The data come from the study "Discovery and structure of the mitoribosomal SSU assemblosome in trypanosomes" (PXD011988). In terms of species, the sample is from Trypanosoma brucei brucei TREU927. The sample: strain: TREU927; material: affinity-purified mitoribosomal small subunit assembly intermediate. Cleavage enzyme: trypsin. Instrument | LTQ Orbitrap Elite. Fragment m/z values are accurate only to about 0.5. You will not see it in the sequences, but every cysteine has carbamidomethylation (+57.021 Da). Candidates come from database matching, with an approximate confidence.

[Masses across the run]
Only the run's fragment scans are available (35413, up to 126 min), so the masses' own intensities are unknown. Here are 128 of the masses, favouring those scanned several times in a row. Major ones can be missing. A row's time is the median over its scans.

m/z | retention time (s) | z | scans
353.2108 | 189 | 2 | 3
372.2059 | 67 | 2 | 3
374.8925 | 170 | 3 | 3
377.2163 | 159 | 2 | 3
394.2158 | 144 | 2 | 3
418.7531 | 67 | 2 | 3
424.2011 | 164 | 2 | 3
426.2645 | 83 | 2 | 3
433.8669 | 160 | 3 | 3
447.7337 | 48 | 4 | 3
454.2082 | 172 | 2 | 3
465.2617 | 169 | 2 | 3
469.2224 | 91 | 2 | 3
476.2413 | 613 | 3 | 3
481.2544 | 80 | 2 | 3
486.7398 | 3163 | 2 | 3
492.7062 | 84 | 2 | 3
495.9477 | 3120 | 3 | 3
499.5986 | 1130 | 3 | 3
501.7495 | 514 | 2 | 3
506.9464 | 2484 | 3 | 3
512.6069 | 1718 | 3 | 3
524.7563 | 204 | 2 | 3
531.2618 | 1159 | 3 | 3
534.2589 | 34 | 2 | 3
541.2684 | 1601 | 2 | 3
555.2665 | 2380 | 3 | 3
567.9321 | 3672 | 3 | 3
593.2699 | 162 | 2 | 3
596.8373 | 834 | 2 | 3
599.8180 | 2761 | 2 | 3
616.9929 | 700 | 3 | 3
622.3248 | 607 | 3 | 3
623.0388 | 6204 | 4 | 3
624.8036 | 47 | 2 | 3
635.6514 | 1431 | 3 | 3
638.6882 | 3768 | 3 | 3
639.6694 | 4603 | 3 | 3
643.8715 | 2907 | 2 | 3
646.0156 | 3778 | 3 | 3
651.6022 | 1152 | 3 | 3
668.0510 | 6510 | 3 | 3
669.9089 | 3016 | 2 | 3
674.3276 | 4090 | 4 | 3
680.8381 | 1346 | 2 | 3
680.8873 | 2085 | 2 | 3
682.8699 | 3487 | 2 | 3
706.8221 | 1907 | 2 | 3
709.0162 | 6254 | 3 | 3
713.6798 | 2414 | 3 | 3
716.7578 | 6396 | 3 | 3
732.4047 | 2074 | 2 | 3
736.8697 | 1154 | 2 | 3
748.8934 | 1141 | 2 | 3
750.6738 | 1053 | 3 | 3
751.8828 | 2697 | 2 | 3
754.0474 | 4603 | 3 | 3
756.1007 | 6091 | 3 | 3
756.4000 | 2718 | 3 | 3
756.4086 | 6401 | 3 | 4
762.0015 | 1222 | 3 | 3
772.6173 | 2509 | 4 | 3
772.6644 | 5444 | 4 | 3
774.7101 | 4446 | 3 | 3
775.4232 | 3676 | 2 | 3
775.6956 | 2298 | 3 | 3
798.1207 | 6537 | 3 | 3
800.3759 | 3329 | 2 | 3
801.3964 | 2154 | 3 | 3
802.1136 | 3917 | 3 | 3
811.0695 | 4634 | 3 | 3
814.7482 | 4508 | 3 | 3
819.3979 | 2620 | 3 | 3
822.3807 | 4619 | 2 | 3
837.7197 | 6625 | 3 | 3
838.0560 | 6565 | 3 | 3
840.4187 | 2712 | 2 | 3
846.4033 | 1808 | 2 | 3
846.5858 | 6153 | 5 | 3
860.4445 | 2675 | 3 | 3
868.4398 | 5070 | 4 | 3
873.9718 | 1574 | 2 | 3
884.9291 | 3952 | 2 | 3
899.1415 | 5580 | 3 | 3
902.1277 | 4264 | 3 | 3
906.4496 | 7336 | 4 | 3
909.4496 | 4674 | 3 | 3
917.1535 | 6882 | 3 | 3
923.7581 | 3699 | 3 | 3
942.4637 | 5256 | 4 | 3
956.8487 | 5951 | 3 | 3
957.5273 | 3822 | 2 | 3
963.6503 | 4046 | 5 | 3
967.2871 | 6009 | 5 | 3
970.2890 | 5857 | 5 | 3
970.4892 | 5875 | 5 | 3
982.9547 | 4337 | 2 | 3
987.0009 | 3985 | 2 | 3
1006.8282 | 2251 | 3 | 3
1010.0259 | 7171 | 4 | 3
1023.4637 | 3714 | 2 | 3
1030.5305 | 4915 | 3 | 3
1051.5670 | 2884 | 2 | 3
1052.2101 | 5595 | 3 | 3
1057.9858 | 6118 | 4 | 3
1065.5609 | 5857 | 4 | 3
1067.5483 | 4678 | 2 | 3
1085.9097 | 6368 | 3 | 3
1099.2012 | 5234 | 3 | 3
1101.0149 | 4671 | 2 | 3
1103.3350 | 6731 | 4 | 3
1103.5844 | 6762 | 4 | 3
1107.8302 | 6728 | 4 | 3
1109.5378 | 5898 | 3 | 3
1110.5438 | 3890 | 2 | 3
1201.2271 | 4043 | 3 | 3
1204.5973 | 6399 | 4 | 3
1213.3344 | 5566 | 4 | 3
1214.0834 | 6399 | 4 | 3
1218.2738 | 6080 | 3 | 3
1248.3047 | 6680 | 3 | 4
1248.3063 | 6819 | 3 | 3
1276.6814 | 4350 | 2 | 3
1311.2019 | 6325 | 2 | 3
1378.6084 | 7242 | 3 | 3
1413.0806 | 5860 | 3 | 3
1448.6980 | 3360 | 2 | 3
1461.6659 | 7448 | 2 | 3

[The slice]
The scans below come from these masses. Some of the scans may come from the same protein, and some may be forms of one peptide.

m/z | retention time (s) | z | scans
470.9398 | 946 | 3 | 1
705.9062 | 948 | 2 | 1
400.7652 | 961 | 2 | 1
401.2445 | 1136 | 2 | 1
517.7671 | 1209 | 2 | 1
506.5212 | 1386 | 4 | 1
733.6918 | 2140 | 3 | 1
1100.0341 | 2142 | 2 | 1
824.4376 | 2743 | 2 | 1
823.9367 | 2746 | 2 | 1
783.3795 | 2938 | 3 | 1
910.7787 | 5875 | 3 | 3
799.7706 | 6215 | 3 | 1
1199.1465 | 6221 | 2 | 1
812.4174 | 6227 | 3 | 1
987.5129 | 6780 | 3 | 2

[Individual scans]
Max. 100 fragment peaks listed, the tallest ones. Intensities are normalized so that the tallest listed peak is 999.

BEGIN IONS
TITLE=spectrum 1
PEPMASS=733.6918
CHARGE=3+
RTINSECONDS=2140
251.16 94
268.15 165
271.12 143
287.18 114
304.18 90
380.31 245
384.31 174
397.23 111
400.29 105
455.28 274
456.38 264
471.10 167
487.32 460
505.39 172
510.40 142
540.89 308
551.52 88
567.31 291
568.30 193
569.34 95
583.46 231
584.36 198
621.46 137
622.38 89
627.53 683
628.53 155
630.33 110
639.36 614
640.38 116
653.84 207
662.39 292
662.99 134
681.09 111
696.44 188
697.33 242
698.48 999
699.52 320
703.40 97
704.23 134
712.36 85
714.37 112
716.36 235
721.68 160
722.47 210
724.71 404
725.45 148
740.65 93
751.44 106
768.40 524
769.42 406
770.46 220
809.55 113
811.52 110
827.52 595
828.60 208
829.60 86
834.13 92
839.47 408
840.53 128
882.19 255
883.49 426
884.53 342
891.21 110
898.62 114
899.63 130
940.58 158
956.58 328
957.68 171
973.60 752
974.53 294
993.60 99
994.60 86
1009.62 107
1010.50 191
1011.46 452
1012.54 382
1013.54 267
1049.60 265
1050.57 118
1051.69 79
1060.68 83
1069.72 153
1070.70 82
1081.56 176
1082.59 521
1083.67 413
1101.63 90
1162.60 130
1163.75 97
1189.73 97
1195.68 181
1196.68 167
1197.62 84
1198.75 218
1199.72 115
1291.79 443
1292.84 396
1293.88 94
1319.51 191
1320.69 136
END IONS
Sequence: QAAADAGELLSAQPDSQNSGLR [probable, 90%]
From: 3-hydroxyacyl-CoA dehydrogenase C-terminal domain-containing protein (Tb10.6k15.1930, Q38AB1)
Labelled peaks: 271.12 = b3, 487.32 = y9^2, 540.89 = b12-H2O^2, 567.31 = b7-H2O, 630.33 = y12^2, 662.39 = b14^2, 714.37 = b8, 827.52 = b17^2 or b9, 940.58 = b10, 956.58 = b20^2, 973.60 = y9, 974.53 = y9 isotope, 1101.63 = y10

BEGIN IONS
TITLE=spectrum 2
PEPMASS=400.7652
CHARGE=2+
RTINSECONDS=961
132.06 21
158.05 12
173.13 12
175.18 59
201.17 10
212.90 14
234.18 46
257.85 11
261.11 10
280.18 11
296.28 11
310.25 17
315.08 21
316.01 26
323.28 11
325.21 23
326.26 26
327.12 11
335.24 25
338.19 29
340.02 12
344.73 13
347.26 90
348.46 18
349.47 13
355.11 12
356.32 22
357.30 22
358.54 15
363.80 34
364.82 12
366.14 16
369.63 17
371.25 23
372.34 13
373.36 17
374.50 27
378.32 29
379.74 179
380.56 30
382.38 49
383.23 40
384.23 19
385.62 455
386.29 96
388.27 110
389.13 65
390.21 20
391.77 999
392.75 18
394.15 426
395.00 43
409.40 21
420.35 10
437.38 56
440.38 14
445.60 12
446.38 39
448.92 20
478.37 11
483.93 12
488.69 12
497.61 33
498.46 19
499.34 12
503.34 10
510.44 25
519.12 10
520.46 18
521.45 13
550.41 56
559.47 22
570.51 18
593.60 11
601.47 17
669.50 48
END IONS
Sequence: QIIVISK [probable, 85%]
From: 60S ribosomal protein L10, putative (Tb09.211.0110, Q38EC5)
Labelled peaks: 234.18 = y2, 338.19 = b3-NH3, 347.26 = y3, 391.77 = precursor-H2O^2, 437.38 = b4-NH3, 446.38 = y4, 550.41 = b5-NH3, 559.47 = y5

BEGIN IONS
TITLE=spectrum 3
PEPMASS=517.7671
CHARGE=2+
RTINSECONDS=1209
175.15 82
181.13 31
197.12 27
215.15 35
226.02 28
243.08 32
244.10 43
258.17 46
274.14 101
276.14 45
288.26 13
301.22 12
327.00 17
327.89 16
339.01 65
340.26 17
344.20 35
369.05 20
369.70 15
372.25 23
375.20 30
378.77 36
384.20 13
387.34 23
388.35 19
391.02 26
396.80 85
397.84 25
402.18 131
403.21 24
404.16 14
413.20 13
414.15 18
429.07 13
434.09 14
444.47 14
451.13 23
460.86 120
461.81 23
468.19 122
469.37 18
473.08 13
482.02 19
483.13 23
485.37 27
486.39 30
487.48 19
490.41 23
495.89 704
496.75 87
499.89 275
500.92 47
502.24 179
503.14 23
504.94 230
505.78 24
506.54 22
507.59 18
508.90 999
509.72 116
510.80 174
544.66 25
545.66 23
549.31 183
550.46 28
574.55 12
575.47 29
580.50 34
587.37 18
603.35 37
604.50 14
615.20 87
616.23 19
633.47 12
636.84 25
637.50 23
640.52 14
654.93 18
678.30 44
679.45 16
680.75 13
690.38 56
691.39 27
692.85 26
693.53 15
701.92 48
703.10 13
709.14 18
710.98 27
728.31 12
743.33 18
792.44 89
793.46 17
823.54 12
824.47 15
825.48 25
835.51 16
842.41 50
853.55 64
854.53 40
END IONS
Sequence: EINEFQVR [probable, 95%]
From: 3-hydroxyacyl-CoA dehydrogenase C-terminal domain-containing protein (Tb10.6k15.1930, Q38AB1)
Labelled peaks: 175.15 = y1, 215.15 = a2, 243.08 = b2, 274.14 = y2, 396.80 = y6^2, 402.18 = y3, 403.21 = y3 isotope, 468.19 = b4-H2O, 469.37 = b4-H2O isotope, 508.90 = precursor-H2O^2, 549.31 = y4, 550.46 = y4 isotope, 615.20 = b5-H2O, 678.30 = y5, 679.45 = y5 isotope, 792.44 = y6, 793.46 = y6 isotope, 842.41 = b7-H2O

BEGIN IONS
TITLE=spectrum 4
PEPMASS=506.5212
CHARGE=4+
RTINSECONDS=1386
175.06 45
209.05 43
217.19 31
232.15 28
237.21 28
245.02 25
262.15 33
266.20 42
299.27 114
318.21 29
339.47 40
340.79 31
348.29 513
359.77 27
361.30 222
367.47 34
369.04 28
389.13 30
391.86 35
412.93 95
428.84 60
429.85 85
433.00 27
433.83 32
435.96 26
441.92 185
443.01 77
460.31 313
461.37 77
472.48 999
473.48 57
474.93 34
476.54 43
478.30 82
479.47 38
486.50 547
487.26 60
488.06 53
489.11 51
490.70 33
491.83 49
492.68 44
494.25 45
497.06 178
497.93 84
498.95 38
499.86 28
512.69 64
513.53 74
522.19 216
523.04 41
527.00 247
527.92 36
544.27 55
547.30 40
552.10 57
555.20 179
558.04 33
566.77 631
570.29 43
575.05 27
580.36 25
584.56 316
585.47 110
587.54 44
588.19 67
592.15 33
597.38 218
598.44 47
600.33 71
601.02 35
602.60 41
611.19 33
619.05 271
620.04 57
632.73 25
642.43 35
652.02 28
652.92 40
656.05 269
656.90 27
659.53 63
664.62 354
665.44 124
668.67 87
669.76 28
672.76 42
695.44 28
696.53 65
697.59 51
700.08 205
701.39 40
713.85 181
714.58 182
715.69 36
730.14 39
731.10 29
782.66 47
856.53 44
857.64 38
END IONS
Sequence: RRAPVDEFPVCVHVVSR [confident, 99%]
From: 60S ribosomal protein L10, putative (Tb09.211.0110, Q38EC5)
Labelled peaks: 175.06 = y1, 262.15 = y2, 299.27 = y5^2, 348.29 = b6^2, 361.30 = y3, 412.93 = b7^2, 460.31 = y4, 461.37 = y4 isotope, 478.30 = y8^2, 486.50 = b8^2, 522.19 = b13^3, 527.00 = y9^2, 555.20 = b14^3, 584.56 = b10^2, 597.38 = y5, 598.44 = y5 isotope, 664.62 = b11^2, 695.44 = b6, 696.53 = y6

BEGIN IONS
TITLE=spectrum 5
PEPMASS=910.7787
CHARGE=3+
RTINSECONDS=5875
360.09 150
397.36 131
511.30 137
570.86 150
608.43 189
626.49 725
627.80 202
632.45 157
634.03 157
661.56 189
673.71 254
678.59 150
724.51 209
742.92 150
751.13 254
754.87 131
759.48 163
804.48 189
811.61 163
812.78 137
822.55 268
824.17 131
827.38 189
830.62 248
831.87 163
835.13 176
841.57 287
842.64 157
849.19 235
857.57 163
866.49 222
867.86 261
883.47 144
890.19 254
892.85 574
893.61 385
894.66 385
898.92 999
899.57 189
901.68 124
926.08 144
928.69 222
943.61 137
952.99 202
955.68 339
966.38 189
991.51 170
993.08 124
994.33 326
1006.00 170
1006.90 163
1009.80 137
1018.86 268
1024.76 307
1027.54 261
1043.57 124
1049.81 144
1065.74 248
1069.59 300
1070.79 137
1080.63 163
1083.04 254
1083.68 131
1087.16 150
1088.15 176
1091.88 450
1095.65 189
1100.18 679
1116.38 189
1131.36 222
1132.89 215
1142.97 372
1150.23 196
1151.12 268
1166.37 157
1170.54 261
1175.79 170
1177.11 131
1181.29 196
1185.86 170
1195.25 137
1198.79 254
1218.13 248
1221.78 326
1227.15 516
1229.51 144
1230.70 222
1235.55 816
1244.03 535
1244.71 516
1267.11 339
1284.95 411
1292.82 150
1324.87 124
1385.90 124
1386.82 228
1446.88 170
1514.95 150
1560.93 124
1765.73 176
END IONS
Sequence: no peptide assigned

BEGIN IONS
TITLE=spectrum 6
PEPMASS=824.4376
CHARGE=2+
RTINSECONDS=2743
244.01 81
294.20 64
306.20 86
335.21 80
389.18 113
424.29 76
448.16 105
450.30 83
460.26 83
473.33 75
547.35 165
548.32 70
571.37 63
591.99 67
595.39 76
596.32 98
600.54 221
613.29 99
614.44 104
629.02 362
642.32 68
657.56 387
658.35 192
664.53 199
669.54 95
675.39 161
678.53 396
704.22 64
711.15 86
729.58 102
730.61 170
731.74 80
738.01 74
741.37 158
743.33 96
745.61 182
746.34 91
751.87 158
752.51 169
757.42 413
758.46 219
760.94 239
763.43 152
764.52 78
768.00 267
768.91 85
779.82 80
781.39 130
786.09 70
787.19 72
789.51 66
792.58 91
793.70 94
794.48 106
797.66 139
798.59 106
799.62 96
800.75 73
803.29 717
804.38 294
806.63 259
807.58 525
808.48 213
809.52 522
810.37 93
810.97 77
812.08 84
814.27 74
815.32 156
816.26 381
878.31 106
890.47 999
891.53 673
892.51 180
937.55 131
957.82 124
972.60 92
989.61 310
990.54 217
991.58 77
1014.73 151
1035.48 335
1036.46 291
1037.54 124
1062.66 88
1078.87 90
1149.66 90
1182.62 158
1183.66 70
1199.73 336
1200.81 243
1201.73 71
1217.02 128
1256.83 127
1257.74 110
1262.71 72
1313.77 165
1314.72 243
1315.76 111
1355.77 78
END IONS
Sequence: WFGGPIVSQQSATLR as its M+1 isotope [confident, 99%]
From: Uncharacterized protein (Tb11.01.2640, Q383J2)
Labelled peaks: 306.20 = a2, 389.18 = y3, 448.16 = b4, 460.26 = y4, 547.35 = y5, 548.32 = y5 isotope, 600.54 = y11^2, 629.02 = y12^2, 657.56 = y13^2, 675.39 = y6, 757.42 = b7, 758.46 = b7 isotope, 803.29 = y7, 804.38 = y7 isotope, 890.47 = y8, 891.53 = y8 isotope, 972.60 = b9, 989.61 = y9, 990.54 = y9 isotope, 1182.62 = y11-NH3, 1183.66 = y11-NH3 isotope, 1199.73 = y11, 1200.81 = y11 isotope, 1256.83 = y12, 1257.74 = y12 isotope, 1313.77 = y13

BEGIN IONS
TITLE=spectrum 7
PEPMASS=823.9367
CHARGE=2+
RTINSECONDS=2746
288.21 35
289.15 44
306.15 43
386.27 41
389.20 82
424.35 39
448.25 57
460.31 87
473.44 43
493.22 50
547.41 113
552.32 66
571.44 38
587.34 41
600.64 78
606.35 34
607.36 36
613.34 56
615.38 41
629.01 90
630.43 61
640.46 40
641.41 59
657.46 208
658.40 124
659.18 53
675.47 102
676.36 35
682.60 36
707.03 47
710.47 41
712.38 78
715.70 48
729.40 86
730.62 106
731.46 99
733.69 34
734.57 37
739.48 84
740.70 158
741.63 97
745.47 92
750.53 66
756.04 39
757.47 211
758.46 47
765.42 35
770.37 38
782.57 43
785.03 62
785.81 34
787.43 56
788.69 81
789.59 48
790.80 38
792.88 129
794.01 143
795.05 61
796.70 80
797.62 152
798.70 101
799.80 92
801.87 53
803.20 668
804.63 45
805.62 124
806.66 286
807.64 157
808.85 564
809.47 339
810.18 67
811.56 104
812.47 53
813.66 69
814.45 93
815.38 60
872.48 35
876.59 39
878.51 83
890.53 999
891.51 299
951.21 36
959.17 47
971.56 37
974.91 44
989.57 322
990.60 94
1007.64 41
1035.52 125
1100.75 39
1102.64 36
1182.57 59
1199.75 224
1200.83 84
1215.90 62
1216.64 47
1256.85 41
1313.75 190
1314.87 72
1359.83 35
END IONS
Sequence: WFGGPIVSQQSATLR [confident, 99%]
From: Uncharacterized protein (Tb11.01.2640, Q383J2)
Labelled peaks: 288.21 = y2, 306.15 = a2, 389.20 = y3, 448.25 = b4, 460.31 = y4, 547.41 = y5, 629.01 = y12^2, 630.43 = a6, 640.46 = b6-H2O, 657.46 = y6-H2O or y13^2, 675.47 = y6, 676.36 = y6 isotope, 739.48 = b7-H2O, 757.47 = b7, 758.46 = b7 isotope, 872.48 = y8-H2O, 890.53 = y8, 891.51 = y8 isotope, 971.56 = y9-H2O, 989.57 = y9, 990.60 = y9 isotope, 1100.75 = b10, 1102.64 = y10, 1199.75 = y11, 1200.83 = y11 isotope, 1256.85 = y12, 1313.75 = y13, 1314.87 = y13 isotope, 1359.83 = b13

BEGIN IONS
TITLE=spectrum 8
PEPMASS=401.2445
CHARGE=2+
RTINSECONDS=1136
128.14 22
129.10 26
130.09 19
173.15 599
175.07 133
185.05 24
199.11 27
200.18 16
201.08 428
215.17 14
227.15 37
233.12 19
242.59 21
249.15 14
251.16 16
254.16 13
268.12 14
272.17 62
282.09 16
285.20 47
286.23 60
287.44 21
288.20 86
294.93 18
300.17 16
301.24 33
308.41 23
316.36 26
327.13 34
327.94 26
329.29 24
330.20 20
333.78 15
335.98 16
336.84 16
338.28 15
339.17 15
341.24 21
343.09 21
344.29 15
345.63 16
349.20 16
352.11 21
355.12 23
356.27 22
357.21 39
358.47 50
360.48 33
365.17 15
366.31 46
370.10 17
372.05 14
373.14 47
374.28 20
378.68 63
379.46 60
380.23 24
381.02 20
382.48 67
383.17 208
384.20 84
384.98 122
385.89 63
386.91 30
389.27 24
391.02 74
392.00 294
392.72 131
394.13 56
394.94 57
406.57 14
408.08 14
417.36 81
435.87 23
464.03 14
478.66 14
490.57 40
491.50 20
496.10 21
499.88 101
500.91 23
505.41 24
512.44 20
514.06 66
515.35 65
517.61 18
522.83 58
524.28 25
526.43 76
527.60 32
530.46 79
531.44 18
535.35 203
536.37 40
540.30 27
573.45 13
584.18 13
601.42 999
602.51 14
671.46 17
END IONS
Sequence: TVALELR [probable, 95%]
From: 3-hydroxyacyl-CoA dehydrogenase C-terminal domain-containing protein (Tb10.6k15.1930, Q38AB1)
Labelled peaks: 173.15 = a2, 175.07 = y1, 201.08 = b2, 272.17 = b3, 288.20 = y2, 392.00 = precursor-H2O^2, 417.36 = y3, 601.42 = y5, 602.51 = y5 isotope

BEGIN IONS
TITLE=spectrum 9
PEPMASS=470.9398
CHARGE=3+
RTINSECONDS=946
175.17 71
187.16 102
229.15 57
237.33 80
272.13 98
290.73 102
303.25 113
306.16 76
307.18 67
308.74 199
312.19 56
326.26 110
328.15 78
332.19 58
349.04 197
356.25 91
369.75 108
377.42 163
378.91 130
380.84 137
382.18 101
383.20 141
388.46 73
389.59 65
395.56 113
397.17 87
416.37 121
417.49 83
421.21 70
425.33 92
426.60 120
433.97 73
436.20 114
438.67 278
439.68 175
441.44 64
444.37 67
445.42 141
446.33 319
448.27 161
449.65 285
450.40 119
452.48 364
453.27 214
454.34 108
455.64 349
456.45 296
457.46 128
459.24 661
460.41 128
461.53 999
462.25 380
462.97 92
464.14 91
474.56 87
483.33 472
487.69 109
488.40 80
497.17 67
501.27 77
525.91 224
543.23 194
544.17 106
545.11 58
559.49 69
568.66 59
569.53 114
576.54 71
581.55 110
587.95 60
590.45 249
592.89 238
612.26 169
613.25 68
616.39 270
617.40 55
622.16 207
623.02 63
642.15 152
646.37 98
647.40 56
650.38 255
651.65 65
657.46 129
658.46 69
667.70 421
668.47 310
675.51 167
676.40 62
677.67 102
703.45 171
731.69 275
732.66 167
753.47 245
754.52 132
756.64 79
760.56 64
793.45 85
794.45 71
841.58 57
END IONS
Sequence: RLNVPASNIPTTK [confident, 98%]
From: 3-hydroxyacyl-CoA dehydrogenase C-terminal domain-containing protein (Tb10.6k15.1930, Q38AB1)
Labelled peaks: 290.73 = b5^2, 326.26 = b6^2, 332.19 = y3-NH3, 349.04 = y3, 356.25 = a3, 369.75 = b7^2, 380.84 = y7^2, 416.37 = y8^2, 446.33 = y4, 483.33 = b4 or b9^2, 559.49 = y5, 760.56 = y7

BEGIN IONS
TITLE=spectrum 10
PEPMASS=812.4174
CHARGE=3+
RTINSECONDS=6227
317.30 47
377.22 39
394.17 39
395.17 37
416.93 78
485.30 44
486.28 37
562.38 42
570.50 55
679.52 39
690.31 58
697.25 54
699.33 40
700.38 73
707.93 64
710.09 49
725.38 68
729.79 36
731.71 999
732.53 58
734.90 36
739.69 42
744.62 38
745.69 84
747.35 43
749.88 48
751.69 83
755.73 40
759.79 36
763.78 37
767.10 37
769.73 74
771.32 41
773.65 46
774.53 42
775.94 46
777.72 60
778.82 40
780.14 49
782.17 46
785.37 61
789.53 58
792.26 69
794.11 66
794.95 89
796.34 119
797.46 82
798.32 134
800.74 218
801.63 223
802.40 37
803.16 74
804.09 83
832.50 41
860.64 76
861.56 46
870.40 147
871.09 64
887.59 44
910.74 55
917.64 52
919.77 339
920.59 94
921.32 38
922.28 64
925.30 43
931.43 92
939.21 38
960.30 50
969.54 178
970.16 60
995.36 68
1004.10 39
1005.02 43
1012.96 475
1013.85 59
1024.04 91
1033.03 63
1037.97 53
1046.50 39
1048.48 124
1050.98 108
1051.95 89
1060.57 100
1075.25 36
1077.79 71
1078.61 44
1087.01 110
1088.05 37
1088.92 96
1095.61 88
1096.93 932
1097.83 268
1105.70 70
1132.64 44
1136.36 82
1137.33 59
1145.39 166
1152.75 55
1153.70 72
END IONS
Sequence: ENPASVVDLVAGLNSALSTLEAVK + a calcium ion in place of two protons (+37.947 Da) (site open) [probable, 90%]
From: 3-hydroxyacyl-CoA dehydrogenase C-terminal domain-containing protein (Tb10.6k15.1930, Q38AB1)
Labelled peaks: 317.30 = y3, 785.37 = y7, 870.40 = y17^2, 919.77 = y18^2, 969.54 = y9, 1012.96 = y20^2, 1048.48 = y21^2, 1050.98 = b21-H2O^2, 1095.61 = b11 or b22^2, 1096.93 = y22^2, 1136.36 = b23-H2O^2, 1145.39 = b23^2

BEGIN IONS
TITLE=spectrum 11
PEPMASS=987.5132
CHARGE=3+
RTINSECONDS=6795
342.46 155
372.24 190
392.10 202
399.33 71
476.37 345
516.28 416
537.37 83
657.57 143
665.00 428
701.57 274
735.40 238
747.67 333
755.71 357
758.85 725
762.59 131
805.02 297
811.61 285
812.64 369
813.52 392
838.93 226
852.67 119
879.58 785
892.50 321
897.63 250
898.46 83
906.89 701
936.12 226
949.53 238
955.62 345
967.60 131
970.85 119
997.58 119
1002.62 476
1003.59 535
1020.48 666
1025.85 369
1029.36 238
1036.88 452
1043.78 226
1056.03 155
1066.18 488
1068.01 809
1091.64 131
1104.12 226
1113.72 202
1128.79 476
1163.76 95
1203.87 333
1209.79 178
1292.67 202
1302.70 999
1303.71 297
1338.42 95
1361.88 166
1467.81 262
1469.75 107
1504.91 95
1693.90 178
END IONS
Sequence: unassigned

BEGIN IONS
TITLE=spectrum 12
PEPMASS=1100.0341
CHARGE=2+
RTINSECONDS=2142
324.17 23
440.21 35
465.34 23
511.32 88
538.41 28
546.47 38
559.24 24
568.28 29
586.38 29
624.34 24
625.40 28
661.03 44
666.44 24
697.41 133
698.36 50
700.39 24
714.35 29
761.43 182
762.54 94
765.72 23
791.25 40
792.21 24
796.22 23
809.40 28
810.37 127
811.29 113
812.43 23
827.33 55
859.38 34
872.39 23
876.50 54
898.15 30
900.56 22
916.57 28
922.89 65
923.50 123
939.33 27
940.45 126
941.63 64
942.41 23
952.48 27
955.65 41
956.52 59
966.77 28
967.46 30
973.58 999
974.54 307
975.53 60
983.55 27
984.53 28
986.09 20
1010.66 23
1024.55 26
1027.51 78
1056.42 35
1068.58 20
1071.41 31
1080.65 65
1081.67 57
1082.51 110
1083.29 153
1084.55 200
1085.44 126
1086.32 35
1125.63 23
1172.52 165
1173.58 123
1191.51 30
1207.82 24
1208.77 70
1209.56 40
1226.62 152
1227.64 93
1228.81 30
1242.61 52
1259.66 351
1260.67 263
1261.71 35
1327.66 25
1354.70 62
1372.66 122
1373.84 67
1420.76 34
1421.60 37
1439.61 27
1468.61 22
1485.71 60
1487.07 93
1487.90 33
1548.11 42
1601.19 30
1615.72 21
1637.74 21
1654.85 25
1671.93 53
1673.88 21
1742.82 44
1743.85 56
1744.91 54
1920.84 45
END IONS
Same neutral mass as scan 1, in a different charge state and at about the same time. Shared peaks include that scan's b8, b10 and y9.
Sequence: QAAADAGELLSAQPDSQNSGLR [probable, 90%]
From: 3-hydroxyacyl-CoA dehydrogenase C-terminal domain-containing protein (Tb10.6k15.1930, Q38AB1)
Labelled peaks: 324.17 = b4-H2O, 440.21 = b5-NH3, 511.32 = b6-NH3, 568.28 = b7-NH3, 697.41 = b8-NH3, 698.36 = b8-NH3 isotope, 714.35 = b8, 761.43 = y7, 762.54 = y7 isotope, 809.40 = b9-H2O, 810.37 = b9-NH3, 827.33 = b9, 859.38 = y8-NH3, 876.50 = y8, 923.50 = b10-NH3, 940.45 = b10, 941.63 = b10 isotope, 973.58 = y9, 974.54 = y9 isotope, 1027.51 = b11, 1084.55 = y10-NH3, 1085.44 = y10-NH3 isotope, 1172.52 = y11, 1173.58 = y11 isotope, 1226.62 = b13, 1227.64 = b13 isotope, 1242.61 = y12-NH3, 1259.66 = y12, 1260.67 = y12 isotope, 1354.70 = y13-H2O, 1372.66 = y13, 1373.84 = y13 isotope, 1420.76 = b15-H2O, 1421.60 = b15-NH3, 1485.71 = y14, 1654.85 = y16-NH3, 1671.93 = y16, 1742.82 = y17, 1743.85 = y17 isotope

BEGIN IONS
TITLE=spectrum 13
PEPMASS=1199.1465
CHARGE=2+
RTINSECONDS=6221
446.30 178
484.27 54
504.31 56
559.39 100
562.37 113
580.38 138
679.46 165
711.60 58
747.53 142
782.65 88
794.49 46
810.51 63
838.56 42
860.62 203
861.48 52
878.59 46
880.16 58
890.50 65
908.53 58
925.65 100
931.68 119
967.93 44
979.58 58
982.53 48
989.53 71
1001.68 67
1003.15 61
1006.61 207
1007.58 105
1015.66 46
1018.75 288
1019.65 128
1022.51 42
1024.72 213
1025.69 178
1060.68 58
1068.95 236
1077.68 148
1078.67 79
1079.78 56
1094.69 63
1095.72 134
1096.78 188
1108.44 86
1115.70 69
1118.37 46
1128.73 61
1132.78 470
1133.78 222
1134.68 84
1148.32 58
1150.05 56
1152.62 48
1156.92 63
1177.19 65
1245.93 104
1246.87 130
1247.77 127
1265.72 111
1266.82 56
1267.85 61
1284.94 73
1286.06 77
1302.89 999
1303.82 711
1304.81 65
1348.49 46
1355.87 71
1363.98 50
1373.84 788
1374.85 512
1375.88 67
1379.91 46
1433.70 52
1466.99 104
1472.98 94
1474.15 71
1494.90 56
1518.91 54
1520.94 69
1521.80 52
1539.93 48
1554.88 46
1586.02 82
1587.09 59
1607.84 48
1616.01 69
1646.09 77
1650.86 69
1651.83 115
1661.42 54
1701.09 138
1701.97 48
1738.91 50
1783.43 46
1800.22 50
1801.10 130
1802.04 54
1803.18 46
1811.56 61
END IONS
Sequence: ENPASVVDLVAGLNSALSTLEAVK [confident, 99%]
From: 3-hydroxyacyl-CoA dehydrogenase C-terminal domain-containing protein (Tb10.6k15.1930, Q38AB1)
Labelled peaks: 446.30 = y4, 559.39 = y5, 580.38 = b6-H2O, 679.46 = b7-H2O, 747.53 = y7, 794.49 = b8-H2O, 860.62 = y8, 861.48 = y8 isotope, 908.53 = b9-NH3, 925.65 = b9, 931.68 = y9, 1001.68 = y10-NH3, 1006.61 = b10-H2O, 1018.75 = y10, 1019.65 = y10 isotope, 1024.72 = b10, 1068.95 = y22-H2O^2, 1077.68 = b11-H2O, 1095.72 = b11, 1115.70 = y11-NH3, 1132.78 = y11, 1133.78 = y11 isotope, 1152.62 = b12, 1245.93 = y12, 1265.72 = b13, 1266.82 = b13 isotope, 1284.94 = y13-H2O, 1302.89 = y13, 1303.82 = y13 isotope, 1355.87 = y14-H2O, 1373.84 = y14, 1374.85 = y14 isotope, 1379.91 = b14, 1466.99 = b15, 1472.98 = y15, 1474.15 = y15 isotope, 1520.94 = b16-NH3, 1521.80 = b16-NH3 isotope, 1586.02 = y16, 1587.09 = y16 isotope, 1650.86 = b17, 1701.09 = y17, 1701.97 = y17 isotope, 1800.22 = y18

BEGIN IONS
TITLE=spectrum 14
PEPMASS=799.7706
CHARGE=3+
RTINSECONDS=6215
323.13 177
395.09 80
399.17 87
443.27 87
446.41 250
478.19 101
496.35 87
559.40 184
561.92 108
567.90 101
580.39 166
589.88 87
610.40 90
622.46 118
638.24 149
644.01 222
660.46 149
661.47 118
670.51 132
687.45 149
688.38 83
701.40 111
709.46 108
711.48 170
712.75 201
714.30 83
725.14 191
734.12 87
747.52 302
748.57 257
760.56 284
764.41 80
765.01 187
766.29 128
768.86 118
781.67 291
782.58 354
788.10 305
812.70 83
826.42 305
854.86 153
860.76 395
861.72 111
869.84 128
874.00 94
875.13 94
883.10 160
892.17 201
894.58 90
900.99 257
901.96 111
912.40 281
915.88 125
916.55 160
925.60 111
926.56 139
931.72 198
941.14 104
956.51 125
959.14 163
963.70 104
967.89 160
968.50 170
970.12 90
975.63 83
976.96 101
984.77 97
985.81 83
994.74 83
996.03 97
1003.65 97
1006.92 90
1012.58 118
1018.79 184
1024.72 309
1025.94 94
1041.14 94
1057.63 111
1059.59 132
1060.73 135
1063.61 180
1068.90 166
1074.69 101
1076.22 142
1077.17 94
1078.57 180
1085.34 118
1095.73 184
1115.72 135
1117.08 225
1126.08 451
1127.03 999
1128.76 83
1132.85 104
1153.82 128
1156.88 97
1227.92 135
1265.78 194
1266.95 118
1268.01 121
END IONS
Same neutral mass as scan 13, at another charge and at about the same time. Shared peaks include scan 13's b11, b13, y4, y5, y7, y9, y10 and y11.
Sequence: ENPASVVDLVAGLNSALSTLEAVK [confident, 99%]
From: 3-hydroxyacyl-CoA dehydrogenase C-terminal domain-containing protein (Tb10.6k15.1930, Q38AB1)
Labelled peaks: 446.41 = y4, 559.40 = y5, 580.39 = b6-H2O, 660.46 = y6, 687.45 = y14^2, 734.12 = b15^2, 747.52 = y7, 826.42 = b17^2, 860.76 = y8 or b18-H2O^2, 869.84 = b18^2, 925.60 = b9, 931.72 = y9, 976.96 = b20^2, 1018.79 = y10, 1024.72 = b10, 1041.14 = b21^2, 1095.73 = b11, 1115.72 = y11-NH3, 1126.08 = b23^2, 1132.85 = y11, 1265.78 = b13, 1266.95 = b13 isotope

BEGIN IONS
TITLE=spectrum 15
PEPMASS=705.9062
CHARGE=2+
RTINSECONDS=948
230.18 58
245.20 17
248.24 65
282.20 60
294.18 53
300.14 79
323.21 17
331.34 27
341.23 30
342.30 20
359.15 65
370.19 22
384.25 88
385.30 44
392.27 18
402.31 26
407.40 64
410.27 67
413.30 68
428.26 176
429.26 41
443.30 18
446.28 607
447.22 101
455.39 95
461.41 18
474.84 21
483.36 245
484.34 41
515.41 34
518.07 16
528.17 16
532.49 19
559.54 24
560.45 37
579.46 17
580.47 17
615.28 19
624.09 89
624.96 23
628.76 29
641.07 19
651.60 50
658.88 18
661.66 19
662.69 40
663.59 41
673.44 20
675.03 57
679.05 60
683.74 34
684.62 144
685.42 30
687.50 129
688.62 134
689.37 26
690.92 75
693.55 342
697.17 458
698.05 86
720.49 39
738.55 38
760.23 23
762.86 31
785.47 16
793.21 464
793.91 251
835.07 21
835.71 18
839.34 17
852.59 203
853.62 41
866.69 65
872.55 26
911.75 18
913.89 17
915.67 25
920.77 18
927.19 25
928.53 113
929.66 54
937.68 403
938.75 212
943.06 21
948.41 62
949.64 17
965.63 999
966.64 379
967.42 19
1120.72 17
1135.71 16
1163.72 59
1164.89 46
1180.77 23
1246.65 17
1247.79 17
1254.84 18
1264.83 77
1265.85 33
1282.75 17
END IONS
Sequence: RLNVPASNIPTTK [confident, 99%]
From: 3-hydroxyacyl-CoA dehydrogenase C-terminal domain-containing protein (Tb10.6k15.1930, Q38AB1)
Labelled peaks: 230.18 = y2-H2O, 248.24 = y2, 331.34 = y3-H2O, 384.25 = b3, 428.26 = y4-H2O, 446.28 = y4, 447.22 = y4 isotope, 455.39 = a4, 483.36 = b4, 484.34 = b4 isotope, 624.09 = b12-H2O^2, 673.44 = y6, 697.17 = precursor-H2O^2, 720.49 = b7-H2O, 738.55 = b7, 852.59 = b8, 853.62 = b8 isotope, 928.53 = y9, 929.66 = y9 isotope, 965.63 = b9, 966.64 = b9 isotope, 1163.72 = b11, 1164.89 = b11 isotope, 1264.83 = b12, 1265.85 = b12 isotope

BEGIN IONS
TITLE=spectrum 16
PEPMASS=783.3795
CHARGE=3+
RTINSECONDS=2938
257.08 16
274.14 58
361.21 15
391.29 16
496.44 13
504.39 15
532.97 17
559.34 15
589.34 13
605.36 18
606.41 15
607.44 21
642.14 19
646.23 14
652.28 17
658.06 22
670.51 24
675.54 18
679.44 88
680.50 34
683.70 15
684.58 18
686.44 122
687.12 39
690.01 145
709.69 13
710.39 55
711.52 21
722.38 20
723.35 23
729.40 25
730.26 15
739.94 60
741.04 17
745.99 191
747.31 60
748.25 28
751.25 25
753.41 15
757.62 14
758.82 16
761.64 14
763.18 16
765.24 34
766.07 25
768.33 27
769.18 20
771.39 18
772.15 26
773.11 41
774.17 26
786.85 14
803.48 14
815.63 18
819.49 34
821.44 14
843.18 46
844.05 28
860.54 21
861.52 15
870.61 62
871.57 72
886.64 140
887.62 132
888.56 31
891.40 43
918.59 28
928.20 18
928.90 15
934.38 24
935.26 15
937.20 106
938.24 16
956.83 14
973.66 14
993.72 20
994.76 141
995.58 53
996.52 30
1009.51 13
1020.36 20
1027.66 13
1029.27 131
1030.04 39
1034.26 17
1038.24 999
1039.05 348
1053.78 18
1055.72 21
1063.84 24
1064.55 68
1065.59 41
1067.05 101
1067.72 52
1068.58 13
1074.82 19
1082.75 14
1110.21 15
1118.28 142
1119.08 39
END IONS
Sequence: ICSDTSLNTTSLHVEWLSER [confident, 99%]
From: 3-hydroxyacyl-CoA dehydrogenase C-terminal domain-containing protein (Tb10.6k15.1930, Q38AB1)
Labelled peaks: 274.14 = b2, 686.44 = y18-H2O^3, 729.40 = y12^2, 745.99 = y19^3, 819.49 = y6, 843.18 = y14^2, 886.64 = y15^2, 891.40 = b8, 918.59 = y7, 937.20 = y16^2, 994.76 = y17^2, 1029.27 = y18-H2O^2, 1038.24 = y18^2, 1055.72 = y8, 1118.28 = y19^2

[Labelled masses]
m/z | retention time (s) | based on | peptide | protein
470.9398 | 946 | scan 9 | RLNVPASNIPTTK | 3-hydroxyacyl-CoA dehydrogenase C-terminal domain-containing protein (Q38AB1)
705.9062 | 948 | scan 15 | RLNVPASNIPTTK | 3-hydroxyacyl-CoA dehydrogenase C-terminal domain-containing protein (Q38AB1)
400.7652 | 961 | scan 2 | QIIVISK | 60S ribosomal protein L10, putative (Q38EC5)
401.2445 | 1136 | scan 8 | TVALELR | 3-hydroxyacyl-CoA dehydrogenase C-terminal domain-containing protein (Q38AB1)
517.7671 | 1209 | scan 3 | EINEFQVR | 3-hydroxyacyl-CoA dehydrogenase C-terminal domain-containing protein (Q38AB1)
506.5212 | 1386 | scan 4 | RRAPVDEFPVCVHVVSR | 60S ribosomal protein L10, putative (Q38EC5)
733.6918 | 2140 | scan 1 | QAAADAGELLSAQPDSQNSGLR | 3-hydroxyacyl-CoA dehydrogenase C-terminal domain-containing protein (Q38AB1)
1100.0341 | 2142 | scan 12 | QAAADAGELLSAQPDSQNSGLR | 3-hydroxyacyl-CoA dehydrogenase C-terminal domain-containing protein (Q38AB1)
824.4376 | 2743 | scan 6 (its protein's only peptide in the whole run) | WFGGPIVSQQSATLR as its M+1 isotope | Uncharacterized protein (Q383J2) (rests on one peptide)
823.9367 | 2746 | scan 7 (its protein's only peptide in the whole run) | WFGGPIVSQQSATLR | Uncharacterized protein (Q383J2) (rests on one peptide)
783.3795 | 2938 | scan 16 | ICSDTSLNTTSLHVEWLSER | 3-hydroxyacyl-CoA dehydrogenase C-terminal domain-containing protein (Q38AB1)
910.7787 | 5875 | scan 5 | unassigned | -
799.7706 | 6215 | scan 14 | ENPASVVDLVAGLNSALSTLEAVK | 3-hydroxyacyl-CoA dehydrogenase C-terminal domain-containing protein (Q38AB1)
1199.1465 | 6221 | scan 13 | ENPASVVDLVAGLNSALSTLEAVK | 3-hydroxyacyl-CoA dehydrogenase C-terminal domain-containing protein (Q38AB1)
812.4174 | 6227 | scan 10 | ENPASVVDLVAGLNSALSTLEAVK + a calcium ion in place of two protons (+37.947 Da) (site open) | 3-hydroxyacyl-CoA dehydrogenase C-terminal domain-containing protein (Q38AB1)
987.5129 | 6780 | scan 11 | unassigned | -

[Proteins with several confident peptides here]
- Scans 1, 3, 8, 9, 10, 12, 13, 14, 15 and 16: 6 peptides of 3-hydroxyacyl-CoA dehydrogenase C-terminal domain-containing protein (Tb10.6k15.1930, Q38AB1). These scans cover residues 62-69, 76-88, 198-219 and 232-282 of its 885 residues.
- Scans 2 and 4: 2 peptides of 60S ribosomal protein L10, putative (Tb09.211.0110, Q38EC5). These scans cover residues 39-55 and 163-169 of its 213 residues.